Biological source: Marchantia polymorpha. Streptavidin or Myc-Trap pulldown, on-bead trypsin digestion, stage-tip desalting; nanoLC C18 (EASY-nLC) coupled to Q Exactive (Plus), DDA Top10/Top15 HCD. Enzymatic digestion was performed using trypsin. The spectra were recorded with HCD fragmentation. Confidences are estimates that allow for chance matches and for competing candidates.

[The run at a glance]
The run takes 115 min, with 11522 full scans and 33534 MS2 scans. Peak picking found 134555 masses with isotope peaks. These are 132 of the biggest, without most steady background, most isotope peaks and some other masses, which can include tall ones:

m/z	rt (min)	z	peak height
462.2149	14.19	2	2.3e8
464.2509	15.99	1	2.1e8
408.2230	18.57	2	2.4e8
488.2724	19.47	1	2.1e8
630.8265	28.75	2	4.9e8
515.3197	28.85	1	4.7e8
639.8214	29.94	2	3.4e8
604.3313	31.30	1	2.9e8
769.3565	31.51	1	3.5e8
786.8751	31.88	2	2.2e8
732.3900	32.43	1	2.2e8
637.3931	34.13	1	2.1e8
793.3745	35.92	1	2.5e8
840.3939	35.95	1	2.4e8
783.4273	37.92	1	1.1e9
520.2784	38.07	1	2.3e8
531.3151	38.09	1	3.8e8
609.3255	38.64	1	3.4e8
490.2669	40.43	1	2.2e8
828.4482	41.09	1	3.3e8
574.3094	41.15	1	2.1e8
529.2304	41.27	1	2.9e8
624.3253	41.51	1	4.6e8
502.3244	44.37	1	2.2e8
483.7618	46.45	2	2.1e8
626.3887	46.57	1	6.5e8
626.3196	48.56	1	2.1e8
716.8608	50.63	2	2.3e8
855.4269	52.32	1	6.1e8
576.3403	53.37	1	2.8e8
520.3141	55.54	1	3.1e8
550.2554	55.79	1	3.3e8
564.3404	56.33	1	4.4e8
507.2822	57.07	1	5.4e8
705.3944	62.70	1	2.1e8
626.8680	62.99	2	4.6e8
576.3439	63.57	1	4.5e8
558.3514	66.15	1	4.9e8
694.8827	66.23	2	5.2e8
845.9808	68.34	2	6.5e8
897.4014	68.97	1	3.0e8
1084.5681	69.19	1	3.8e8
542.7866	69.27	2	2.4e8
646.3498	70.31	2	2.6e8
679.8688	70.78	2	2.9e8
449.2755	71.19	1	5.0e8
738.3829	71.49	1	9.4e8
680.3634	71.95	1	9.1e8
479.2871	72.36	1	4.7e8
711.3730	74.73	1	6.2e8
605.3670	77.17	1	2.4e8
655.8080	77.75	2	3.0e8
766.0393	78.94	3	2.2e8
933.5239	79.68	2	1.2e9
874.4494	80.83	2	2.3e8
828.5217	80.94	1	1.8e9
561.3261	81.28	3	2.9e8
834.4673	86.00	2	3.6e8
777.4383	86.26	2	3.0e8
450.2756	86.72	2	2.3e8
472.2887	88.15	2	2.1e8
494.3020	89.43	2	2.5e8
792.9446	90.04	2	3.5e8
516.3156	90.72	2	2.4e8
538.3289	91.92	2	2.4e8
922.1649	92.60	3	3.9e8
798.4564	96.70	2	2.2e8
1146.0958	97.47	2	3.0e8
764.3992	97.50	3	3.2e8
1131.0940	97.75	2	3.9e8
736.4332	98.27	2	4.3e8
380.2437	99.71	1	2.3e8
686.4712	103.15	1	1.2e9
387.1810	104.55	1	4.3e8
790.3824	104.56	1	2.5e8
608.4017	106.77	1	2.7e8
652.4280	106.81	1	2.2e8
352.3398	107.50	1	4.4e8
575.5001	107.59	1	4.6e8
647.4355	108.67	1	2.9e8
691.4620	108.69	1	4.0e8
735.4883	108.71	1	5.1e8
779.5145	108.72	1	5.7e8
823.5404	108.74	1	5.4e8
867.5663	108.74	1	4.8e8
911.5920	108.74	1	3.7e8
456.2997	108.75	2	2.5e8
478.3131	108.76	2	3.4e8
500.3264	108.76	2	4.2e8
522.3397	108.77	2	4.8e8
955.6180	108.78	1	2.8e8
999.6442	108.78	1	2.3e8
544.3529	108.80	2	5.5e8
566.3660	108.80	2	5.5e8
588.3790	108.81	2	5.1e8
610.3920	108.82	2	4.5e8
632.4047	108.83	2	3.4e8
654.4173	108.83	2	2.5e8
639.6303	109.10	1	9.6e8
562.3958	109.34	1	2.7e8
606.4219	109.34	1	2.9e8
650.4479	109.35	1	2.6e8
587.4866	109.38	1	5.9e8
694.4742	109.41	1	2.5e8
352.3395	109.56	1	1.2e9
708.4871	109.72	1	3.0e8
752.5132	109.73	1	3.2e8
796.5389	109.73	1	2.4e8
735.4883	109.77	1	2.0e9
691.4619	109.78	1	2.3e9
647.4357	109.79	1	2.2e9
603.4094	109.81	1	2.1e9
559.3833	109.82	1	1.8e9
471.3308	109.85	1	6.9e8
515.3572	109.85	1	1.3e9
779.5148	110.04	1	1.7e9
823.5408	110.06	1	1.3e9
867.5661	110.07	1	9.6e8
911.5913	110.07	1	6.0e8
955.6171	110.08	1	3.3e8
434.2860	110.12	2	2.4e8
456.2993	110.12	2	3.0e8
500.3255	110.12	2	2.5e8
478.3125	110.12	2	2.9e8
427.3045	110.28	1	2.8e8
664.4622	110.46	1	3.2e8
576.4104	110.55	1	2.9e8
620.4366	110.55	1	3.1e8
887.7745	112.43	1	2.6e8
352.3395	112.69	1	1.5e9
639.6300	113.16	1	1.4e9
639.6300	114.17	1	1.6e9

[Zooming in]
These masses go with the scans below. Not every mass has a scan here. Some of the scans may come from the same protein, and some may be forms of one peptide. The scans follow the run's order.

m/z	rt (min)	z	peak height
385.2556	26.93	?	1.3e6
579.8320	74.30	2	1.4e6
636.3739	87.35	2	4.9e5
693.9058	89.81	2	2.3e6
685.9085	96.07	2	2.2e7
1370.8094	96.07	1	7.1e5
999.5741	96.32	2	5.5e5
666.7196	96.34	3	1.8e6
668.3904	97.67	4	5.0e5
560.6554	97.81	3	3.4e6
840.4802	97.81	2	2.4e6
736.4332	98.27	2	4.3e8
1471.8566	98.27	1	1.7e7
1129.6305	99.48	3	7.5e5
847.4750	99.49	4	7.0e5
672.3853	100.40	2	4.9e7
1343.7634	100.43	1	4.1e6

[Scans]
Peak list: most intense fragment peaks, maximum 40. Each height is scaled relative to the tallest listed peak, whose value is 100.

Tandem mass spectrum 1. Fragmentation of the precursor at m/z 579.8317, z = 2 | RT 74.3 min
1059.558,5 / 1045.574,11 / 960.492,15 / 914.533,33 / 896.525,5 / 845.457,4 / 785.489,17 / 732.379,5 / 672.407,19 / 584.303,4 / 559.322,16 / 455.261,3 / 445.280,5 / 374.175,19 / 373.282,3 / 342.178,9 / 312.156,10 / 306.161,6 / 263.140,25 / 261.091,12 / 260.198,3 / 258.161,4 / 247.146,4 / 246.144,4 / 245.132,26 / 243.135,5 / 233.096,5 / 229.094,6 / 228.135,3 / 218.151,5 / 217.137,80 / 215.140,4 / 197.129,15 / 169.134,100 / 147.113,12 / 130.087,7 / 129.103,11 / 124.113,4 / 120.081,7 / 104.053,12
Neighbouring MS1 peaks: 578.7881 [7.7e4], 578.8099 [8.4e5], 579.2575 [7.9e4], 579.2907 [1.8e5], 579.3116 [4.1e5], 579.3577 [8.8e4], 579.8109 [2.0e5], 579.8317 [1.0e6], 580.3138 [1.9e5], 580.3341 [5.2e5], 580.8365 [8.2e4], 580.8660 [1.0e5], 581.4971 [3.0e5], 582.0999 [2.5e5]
Sequence: IMELINNIAK
Conf.: high
Next best: none
Protein: a variant or close relative of ATP synthase subunit beta, chloroplastic (atpB, P06284)
Ion assignments: 147.113 -> y1 | 218.151 -> y2 | 445.280 -> y4 | 559.322 -> y5 | 672.407 -> y6 | 785.489 -> y7 | 914.533 -> y8 | 1045.574 -> y9 | 245.132 -> b2 | 374.175 -> b3 | 129.103 -> y1-H2O | 130.087 -> y1-NH3 | 896.525 -> y8-H2O | 217.137 -> a2 | 215.140 -> EL-CO internal | 228.135 -> IN internal | 229.094 -> NN internal | 233.096 -> ME-CO internal | 243.135 -> EL internal | 261.091 -> ME internal | 342.178 -> INN internal | 455.261 -> LINN internal | 104.053 -> imm(M)

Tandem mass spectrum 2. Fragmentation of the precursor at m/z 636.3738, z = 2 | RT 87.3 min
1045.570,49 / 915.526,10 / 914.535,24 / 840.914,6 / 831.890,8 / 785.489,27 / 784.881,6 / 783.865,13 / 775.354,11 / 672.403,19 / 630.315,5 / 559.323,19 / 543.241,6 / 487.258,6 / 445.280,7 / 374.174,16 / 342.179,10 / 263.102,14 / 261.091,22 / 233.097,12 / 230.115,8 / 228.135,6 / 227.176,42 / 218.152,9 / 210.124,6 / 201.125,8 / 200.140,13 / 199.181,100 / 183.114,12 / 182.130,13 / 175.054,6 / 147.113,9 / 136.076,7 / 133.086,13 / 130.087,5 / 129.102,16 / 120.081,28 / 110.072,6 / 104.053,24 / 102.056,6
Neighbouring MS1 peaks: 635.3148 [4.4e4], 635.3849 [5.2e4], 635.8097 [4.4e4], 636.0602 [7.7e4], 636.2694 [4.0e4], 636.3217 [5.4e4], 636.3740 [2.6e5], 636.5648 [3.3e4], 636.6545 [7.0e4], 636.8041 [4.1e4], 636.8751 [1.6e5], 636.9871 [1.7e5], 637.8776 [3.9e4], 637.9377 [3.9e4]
Compared with scan 1, the neutral mass is about 113.08 Da heavier. Shared peaks include that scan's y1, y2, y4, y5, y6, y7, y8 and y9. Moved by the same mass: scan 1's b3 to 487.258 (b4 here).
Sequence: LIMELINNIAK
Conf.: high
Next best: none
Protein: a variant or close relative of ATP synthase subunit beta, chloroplastic (atpB, P06284)
Ion assignments: 147.113 -> y1 | 218.152 -> y2 | 445.280 -> y4 | 559.323 -> y5 | 672.403 -> y6 | 785.489 -> y7 | 914.535 -> y8 | 1045.570 -> y9 | 227.176 -> b2 | 487.258 -> b4 | 129.102 -> y1-H2O | 130.087 -> y1-NH3 | 200.140 -> y2-H2O | 201.125 -> y2-NH3 | 199.181 -> a2 | 228.135 -> IN internal | 233.097 -> ME-CO internal | 261.091 -> ME internal | 342.179 -> INN internal | 374.174 -> IME internal | 102.056 -> imm(E) | 104.053 -> imm(M)

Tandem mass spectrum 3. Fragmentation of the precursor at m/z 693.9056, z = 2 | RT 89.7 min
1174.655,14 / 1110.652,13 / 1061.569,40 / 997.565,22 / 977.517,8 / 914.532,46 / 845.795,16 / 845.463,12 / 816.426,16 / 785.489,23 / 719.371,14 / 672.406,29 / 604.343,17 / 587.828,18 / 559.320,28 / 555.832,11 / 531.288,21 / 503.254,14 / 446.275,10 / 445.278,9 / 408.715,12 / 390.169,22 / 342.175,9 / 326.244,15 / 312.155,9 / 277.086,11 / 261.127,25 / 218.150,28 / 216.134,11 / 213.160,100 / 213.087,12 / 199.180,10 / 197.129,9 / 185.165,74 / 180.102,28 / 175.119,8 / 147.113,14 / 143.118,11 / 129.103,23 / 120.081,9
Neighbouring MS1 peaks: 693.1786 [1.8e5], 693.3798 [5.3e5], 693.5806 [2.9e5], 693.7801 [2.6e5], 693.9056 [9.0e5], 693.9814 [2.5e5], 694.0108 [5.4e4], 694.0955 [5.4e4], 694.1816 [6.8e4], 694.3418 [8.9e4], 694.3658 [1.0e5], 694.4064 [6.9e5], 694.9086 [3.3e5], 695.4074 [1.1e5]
Relative to scan 2, this peptide measures about 115.06 Da heavier. The peaks in common include scan 2's y1, y2, y4, y5, y6, y7 and y8.
Sequence: VLIM[Oxidation]ELINNIAK
Conf.: high
Next best: none
Protein: a variant or close relative of ATP synthase subunit beta, chloroplastic (atpB, P06284)
Ion assignments: 147.113 -> y1 | 218.150 -> y2 | 445.278 -> y4 | 559.320 -> y5 | 672.406 -> y6 | 785.489 -> y7 | 914.532 -> y8 | 1061.569 -> y9 | 531.288 -> y9++ | 1174.655 -> y10 | 587.828 -> y10++ | 213.160 -> b2 | 326.244 -> b3 | 129.103 -> y1-H2O | 997.565 -> y9-CH4SO | 1110.652 -> y10-CH4SO | 555.832 -> y10-CH4SO++ | 185.165 -> a2 | 261.127 -> IM[Oxidation] internal | 277.086 -> M[Oxidation]E internal | 342.175 -> INN internal | 390.169 -> IM[Oxidation]E internal | 503.254 -> LIM[Oxidation]E internal

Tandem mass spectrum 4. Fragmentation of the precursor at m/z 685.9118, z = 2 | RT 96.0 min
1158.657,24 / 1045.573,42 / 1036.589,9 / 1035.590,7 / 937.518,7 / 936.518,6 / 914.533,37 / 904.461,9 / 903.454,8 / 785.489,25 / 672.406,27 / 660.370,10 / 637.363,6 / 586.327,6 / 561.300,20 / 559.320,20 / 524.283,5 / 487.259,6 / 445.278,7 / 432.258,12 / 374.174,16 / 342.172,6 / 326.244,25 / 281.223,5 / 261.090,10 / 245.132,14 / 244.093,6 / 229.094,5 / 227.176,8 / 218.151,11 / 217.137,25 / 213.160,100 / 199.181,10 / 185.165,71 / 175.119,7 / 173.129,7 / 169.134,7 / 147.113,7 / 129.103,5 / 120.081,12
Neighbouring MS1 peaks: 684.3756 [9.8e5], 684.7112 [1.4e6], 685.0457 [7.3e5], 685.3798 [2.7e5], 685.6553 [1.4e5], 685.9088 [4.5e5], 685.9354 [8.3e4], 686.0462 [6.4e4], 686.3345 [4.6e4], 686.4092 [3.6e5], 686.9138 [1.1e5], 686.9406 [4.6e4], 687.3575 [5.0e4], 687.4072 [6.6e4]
Against scan 3, the neutral mass is about 15.99 Da lighter. The peaks in common include scan 3's b3, y1, y2, y4, y5, y6, y7 and y8. Moved by the same mass: that scan's y9 to 1045.573, y10 to 1158.657.
Sequence: VLIMELINNIAK
Conf.: fairly high
Next best: none
Protein: a variant or close relative of ATP synthase subunit beta, chloroplastic (atpB, P06284)
Ion assignments: 147.113 -> y1 | 218.151 -> y2 | 445.278 -> y4 | 559.320 -> y5 | 672.406 -> y6 | 785.489 -> y7 | 914.533 -> y8 | 1045.573 -> y9 | 1158.657 -> y10 | 213.160 -> b2 | 326.244 -> b3 | 586.327 -> b5 | 129.103 -> y1-H2O | 185.165 -> a2 | 199.181 -> LI-CO internal | 217.137 -> IM-CO internal | 227.176 -> LI internal | 229.094 -> NN internal | 245.132 -> IM internal | 261.090 -> ME internal | 374.174 -> IME internal | 487.259 -> LIME internal

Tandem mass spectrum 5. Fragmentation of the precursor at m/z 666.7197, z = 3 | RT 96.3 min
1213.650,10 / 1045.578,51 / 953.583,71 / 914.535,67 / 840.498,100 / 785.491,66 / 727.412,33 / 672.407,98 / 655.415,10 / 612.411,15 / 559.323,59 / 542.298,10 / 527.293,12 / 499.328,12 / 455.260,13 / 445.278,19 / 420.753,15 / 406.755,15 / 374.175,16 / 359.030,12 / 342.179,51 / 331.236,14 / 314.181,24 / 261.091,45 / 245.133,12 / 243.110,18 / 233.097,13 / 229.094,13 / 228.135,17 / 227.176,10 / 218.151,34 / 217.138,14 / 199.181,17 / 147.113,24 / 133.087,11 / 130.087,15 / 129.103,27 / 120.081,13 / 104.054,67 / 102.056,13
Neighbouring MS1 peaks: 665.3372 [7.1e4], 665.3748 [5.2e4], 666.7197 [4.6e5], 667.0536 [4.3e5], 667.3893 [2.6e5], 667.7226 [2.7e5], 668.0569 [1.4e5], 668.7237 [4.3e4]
Relative to scan 4, this peptide measures about 627.33 Da heavier. Recurring here: that scan's y1, y2, y4, y5, y6, y7, y8 and y9. Moved by the same mass: that scan's b2 to 840.498 (b10 here), b3 to 953.583 (b11 here).
Sequence: GGAGVGKTVLIMELINNIAK
Conf.: high
Next best: none
Protein: a variant or close relative of ATP synthase subunit beta, chloroplastic (atpB, P06284)
Ion assignments: 147.113 -> y1 | 218.151 -> y2 | 331.236 -> y3 | 445.278 -> y4 | 559.323 -> y5 | 672.407 -> y6 | 785.491 -> y7 | 914.535 -> y8 | 1045.578 -> y9 | 243.110 -> b4 | 342.179 -> b5 | 527.293 -> b7 | 727.412 -> b9 | 840.498 -> b10 | 420.753 -> b10++ | 953.583 -> b11 | 129.103 -> y1-H2O | 130.087 -> y1-NH3 | 542.298 -> y5-NH3 | 314.181 -> a5 | 199.181 -> LI-CO internal | 217.138 -> IM-CO internal | 227.176 -> LI internal | 228.135 -> IN internal | 229.094 -> NN internal | 233.097 -> ME-CO internal | 245.133 -> IM internal | 261.091 -> ME internal | 374.175 -> IME internal | 455.260 -> LINN internal | 102.056 -> imm(E) | 104.054 -> imm(M)

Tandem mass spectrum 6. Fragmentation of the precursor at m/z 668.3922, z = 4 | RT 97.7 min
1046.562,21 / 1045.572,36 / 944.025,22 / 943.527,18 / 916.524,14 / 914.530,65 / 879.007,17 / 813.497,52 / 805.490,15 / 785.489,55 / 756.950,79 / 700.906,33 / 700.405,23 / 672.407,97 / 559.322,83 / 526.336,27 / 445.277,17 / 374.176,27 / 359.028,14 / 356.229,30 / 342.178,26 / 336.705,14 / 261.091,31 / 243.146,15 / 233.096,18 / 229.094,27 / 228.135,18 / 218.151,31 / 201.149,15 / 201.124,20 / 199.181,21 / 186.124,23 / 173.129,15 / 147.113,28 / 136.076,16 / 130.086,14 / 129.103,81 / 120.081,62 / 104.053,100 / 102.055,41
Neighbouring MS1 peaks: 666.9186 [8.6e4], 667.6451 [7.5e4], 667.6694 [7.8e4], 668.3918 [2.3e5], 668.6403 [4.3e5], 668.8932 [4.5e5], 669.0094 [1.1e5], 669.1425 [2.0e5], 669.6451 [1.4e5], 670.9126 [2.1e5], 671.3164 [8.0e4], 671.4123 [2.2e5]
Compared with scan 5, this peptide measures about 672.40 Da heavier. The peaks in common include scan 5's y1, y2, y4, y5, y6, y7, y8 and y9. Moved by the same mass, divided by the ion's charge: that scan's b10++ to 756.950 (b17++ here).
Sequence: GGKIGLFGGAGVGKTVLIMELINNIAK
Conf.: high
Next best: none
Protein: a variant or close relative of ATP synthase subunit beta, chloroplastic (atpB, P06284)
Ion assignments: 147.113 -> y1 | 218.151 -> y2 | 445.277 -> y4 | 559.322 -> y5 | 672.407 -> y6 | 336.705 -> y6++ | 785.489 -> y7 | 914.530 -> y8 | 1045.572 -> y9 | 243.146 -> b3 | 356.229 -> b4 | 526.336 -> b6 | 700.405 -> b16++ | 756.950 -> b17++ | 813.497 -> b18++ | 879.007 -> b19++ | 943.527 -> b20++ | 129.103 -> y1-H2O | 130.086 -> y1-NH3 | 201.124 -> y2-NH3 | 186.124 -> GK internal | 228.135 -> IN internal | 229.094 -> NN internal | 233.096 -> ME-CO internal | 261.091 -> ME internal | 342.178 -> INN internal | 374.176 -> IME internal | 102.055 -> imm(E) | 104.053 -> imm(M) | 120.081 -> imm(F) | 700.906 -> b16++ iso1 | 944.025 -> b20++ iso1

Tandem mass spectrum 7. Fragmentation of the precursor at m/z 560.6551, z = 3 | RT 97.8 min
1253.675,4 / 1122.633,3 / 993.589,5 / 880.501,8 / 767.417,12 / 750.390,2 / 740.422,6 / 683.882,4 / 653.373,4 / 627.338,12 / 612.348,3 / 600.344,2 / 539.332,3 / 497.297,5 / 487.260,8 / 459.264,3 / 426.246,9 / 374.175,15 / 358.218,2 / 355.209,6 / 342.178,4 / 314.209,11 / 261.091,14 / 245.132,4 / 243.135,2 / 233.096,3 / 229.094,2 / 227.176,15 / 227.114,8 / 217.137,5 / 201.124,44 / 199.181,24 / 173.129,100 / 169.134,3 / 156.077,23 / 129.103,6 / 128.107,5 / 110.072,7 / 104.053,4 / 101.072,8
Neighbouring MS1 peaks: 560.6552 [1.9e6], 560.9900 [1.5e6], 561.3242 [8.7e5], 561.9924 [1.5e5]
Sequence: TVLIMELINNIAKAH
Conf.: high
Next best: none
Protein: a variant or close relative of ATP synthase subunit beta, chloroplastic (atpB, P06284)
Ion assignments: 156.077 -> y1 | 227.114 -> y2 | 355.209 -> y3 | 426.246 -> y4 | 539.332 -> y5 | 653.373 -> y6 | 767.417 -> y7 | 880.501 -> y8 | 993.589 -> y9 | 497.297 -> y9++ | 1122.633 -> y10 | 1253.675 -> y11 | 627.338 -> y11++ | 683.882 -> y12++ | 740.422 -> y13++ | 201.124 -> b2 | 314.209 -> b3 | 750.390 -> y7-NH3 | 173.129 -> a2 | 199.181 -> LI-CO internal | 217.137 -> IM-CO internal | 227.176 -> LI internal | 229.094 -> NN internal | 233.096 -> ME-CO internal | 243.135 -> EL internal | 245.132 -> IM internal | 261.091 -> ME internal | 342.178 -> INN internal | 358.218 -> LIM internal | 374.175 -> IME internal | 487.260 -> LIME internal | 104.053 -> imm(M) | 110.072 -> imm(H)

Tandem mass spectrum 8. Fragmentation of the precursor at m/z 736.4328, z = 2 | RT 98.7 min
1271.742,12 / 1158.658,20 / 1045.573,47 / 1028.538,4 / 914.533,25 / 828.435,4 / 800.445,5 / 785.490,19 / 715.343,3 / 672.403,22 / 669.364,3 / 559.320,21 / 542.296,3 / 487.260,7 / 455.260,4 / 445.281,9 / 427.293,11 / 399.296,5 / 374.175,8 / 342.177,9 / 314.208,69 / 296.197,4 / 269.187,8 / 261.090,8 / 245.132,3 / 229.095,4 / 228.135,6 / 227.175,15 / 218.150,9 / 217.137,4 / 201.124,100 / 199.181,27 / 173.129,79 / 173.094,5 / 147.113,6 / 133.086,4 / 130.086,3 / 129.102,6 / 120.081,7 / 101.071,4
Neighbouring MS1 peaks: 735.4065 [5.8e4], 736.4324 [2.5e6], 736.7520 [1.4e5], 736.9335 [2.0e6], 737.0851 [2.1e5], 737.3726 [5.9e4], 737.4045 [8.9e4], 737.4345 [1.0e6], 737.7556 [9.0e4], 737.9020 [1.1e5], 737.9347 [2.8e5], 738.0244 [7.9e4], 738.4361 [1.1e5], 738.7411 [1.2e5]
Relative to scan 4, the neutral mass is about 101.04 Da heavier. The peaks in common include scan 4's y2, y4, y5, y6, y7, y8, y9 and y10. Moved by the same mass: that scan's b2 to 314.208 (b3 here), b3 to 427.293 (b4 here).
Sequence: TVLIMELINNIAK
Conf.: high
Next best: none
Protein: a variant or close relative of ATP synthase subunit beta, chloroplastic (atpB, P06284)
Ion assignments: 147.113 -> y1 | 218.150 -> y2 | 445.281 -> y4 | 559.320 -> y5 | 672.403 -> y6 | 785.490 -> y7 | 914.533 -> y8 | 1045.573 -> y9 | 1158.658 -> y10 | 1271.742 -> y11 | 201.124 -> b2 | 314.208 -> b3 | 427.293 -> b4 | 129.102 -> y1-H2O | 130.086 -> y1-NH3 | 542.296 -> y5-NH3 | 1028.538 -> y9-NH3 | 296.197 -> b3-H2O | 669.364 -> b6-H2O | 173.129 -> a2 | 399.296 -> a4 | 199.181 -> LI-CO internal | 217.137 -> IM-CO internal | 227.175 -> LI internal | 228.135 -> IN internal | 229.095 -> NN internal | 245.132 -> IM internal | 261.090 -> ME internal | 342.177 -> INN internal | 374.175 -> IME internal | 455.260 -> LINN internal | 487.260 -> LIME internal

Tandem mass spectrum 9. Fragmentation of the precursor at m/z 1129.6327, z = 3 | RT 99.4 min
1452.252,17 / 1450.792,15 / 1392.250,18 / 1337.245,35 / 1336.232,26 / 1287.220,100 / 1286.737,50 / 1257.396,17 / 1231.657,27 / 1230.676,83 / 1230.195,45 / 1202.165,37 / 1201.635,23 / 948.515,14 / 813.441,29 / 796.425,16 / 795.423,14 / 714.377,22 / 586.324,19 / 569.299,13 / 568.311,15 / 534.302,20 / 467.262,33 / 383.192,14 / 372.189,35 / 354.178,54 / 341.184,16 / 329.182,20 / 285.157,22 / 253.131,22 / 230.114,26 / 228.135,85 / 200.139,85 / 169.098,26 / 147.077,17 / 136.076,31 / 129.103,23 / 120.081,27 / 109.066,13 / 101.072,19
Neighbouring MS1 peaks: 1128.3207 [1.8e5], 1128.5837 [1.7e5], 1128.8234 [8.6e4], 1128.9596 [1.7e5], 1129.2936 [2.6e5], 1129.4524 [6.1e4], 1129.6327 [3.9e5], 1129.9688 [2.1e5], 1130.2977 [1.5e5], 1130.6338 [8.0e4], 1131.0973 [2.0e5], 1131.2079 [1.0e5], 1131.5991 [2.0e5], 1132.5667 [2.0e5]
Sequence: NIGSITQVIGPVLDVAFSPGKMPNIYNSLIVK picked at isotope +2
Conf.: medium
Next best: NIGSITQVIGPVLDVAFSPGKMPN[Deamidated]IYNSLIVK picked at isotope +1 (very low); NIGSITQVIGPVLDVAFSPGKMPNIYN[Deamidated]SLIVK picked at isotope +1 (very low)
The extra dalton could be deamidation or an isotope peak.
Protein: ATP synthase subunit beta, chloroplastic (atpB, P06284)
Ion assignments for the first candidate: 1230.195 -> y23++ | 1286.737 -> y24++ | 1336.232 -> y25++ | 1450.792 -> y27++ | 228.135 -> b2 | 285.157 -> b3 | 372.189 -> b4 | 586.324 -> b6 | 714.377 -> b7 | 813.441 -> b8 | 129.103 -> y1-H2O | 354.178 -> b4-H2O | 467.262 -> b5-H2O | 568.311 -> b6-H2O | 569.299 -> b6-NH3 | 795.423 -> b8-H2O | 796.425 -> b8-NH3 | 200.139 -> a2 | 230.114 -> TQ internal | 329.182 -> TQV internal | 101.072 -> imm(Q) | 120.081 -> imm(F) | 136.076 -> imm(Y)

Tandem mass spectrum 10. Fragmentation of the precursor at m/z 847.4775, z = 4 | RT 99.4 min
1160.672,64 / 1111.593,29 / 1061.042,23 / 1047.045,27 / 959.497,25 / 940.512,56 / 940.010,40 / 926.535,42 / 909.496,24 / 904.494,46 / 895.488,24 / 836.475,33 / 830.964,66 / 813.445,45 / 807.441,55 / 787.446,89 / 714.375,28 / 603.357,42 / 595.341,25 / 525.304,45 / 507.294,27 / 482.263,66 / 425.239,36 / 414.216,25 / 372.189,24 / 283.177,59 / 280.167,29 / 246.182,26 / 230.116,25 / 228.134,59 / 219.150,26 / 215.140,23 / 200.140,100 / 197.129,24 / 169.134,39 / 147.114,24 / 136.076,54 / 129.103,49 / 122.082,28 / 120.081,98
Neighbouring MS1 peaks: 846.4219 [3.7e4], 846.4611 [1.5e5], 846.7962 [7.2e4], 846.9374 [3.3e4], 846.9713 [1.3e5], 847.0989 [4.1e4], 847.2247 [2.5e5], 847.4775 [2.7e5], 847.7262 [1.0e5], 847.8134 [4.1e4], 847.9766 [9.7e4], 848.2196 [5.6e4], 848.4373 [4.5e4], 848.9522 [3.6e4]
Sequence: NIGSITQVIGPVLDVAFSPGKMPNIYNSLIVK picked at isotope +2
Conf.: fairly high
Next best: none
Protein: ATP synthase subunit beta, chloroplastic (atpB, P06284)
Ion assignments: 147.114 -> y1 | 246.182 -> y2 | 836.475 -> y7 | 1160.672 -> y10 | 787.446 -> y14++ | 525.304 -> y14+++ | 830.964 -> y15++ | 904.494 -> y16++ | 940.010 -> y17++ | 1047.045 -> y19++ | 228.134 -> b2 | 372.189 -> b4 | 714.375 -> b7 | 813.445 -> b8 | 926.535 -> b9 | 129.103 -> y1-H2O | 895.488 -> y16-H2O++ | 909.496 -> b9-NH3 | 200.140 -> a2 | 169.134 -> PV-CO internal | 197.129 -> PV internal | 215.140 -> IT internal | 230.116 -> TQ internal | 283.177 -> PGK internal | 414.216 -> PGKM internal | 425.239 -> PVLD internal | 120.081 -> imm(F) | 136.076 -> imm(Y) | 940.512 -> y17++ iso1

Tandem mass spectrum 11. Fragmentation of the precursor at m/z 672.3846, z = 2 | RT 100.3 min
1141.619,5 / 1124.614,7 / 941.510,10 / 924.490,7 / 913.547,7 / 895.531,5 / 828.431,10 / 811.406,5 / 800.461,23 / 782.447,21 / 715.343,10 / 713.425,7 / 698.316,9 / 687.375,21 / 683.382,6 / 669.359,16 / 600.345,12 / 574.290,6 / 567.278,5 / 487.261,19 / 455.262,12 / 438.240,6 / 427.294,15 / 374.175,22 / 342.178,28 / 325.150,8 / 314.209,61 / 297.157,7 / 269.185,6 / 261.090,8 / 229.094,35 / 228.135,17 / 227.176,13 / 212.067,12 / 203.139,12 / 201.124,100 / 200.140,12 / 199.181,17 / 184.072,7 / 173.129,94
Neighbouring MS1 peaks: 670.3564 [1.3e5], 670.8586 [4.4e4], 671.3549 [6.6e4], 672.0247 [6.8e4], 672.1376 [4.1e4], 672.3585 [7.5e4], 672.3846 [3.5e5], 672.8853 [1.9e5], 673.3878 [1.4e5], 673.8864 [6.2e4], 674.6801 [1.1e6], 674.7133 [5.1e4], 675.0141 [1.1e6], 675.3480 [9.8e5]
Against scan 8, this peptide measures about 128.10 Da lighter. Shared peaks include scan 8's b2, b3 and b4.
Sequence: TVLIMELINNIA
Conf.: high
Next best: none
Protein: a variant or close relative of ATP synthase subunit beta, chloroplastic (atpB, P06284)
Ion assignments: 203.139 -> y2 | 201.124 -> b2 | 314.209 -> b3 | 427.294 -> b4 | 687.375 -> b6 | 800.461 -> b7 | 913.547 -> b8 | 669.359 -> b6-H2O | 782.447 -> b7-H2O | 895.531 -> b8-H2O | 1124.614 -> b10-NH3 | 173.129 -> a2 | 199.181 -> LI-CO internal | 200.140 -> IN-CO internal | 227.176 -> LI internal | 228.135 -> IN internal | 229.094 -> NN internal | 261.090 -> ME internal | 342.178 -> INN internal | 374.175 -> IME internal | 455.262 -> LINN internal | 487.261 -> LIME internal

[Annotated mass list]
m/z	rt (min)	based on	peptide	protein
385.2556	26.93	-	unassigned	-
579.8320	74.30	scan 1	IMELINNIAK	a variant or close relative of atpB
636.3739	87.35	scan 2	LIMELINNIAK	a variant or close relative of atpB
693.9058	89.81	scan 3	VLIM[Oxidation]ELINNIAK	a variant or close relative of atpB
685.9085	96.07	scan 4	VLIMELINNIAK	a variant or close relative of atpB
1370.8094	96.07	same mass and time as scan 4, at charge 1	VLIMELINNIAK	a variant or close relative of atpB
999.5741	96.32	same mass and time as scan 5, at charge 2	GGAGVGKTVLIMELINNIAK	a variant or close relative of atpB
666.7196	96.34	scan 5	GGAGVGKTVLIMELINNIAK	a variant or close relative of atpB
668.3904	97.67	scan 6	GGKIGLFGGAGVGKTVLIMELINNIAK	a variant or close relative of atpB
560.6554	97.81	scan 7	TVLIMELINNIAKAH	a variant or close relative of atpB
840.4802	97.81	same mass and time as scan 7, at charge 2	TVLIMELINNIAKAH	a variant or close relative of atpB
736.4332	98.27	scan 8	TVLIMELINNIAK	a variant or close relative of atpB
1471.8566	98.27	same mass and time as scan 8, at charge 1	TVLIMELINNIAK	a variant or close relative of atpB
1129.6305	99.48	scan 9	NIGSITQVIGPVLDVAFSPGKMPNIYNSLIVK picked at isotope +2 (uncertain)	atpB
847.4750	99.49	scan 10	NIGSITQVIGPVLDVAFSPGKMPNIYNSLIVK picked at isotope +2	atpB
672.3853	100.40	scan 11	TVLIMELINNIA	a variant or close relative of atpB
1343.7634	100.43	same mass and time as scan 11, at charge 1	TVLIMELINNIA	a variant or close relative of atpB

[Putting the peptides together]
- Scans 1, 2, 3, 4, 5, 6, 7, 8, 9, 10 and 11: 9 peptides of ATP synthase subunit beta, chloroplastic (atpB, P06284) or of its close relatives.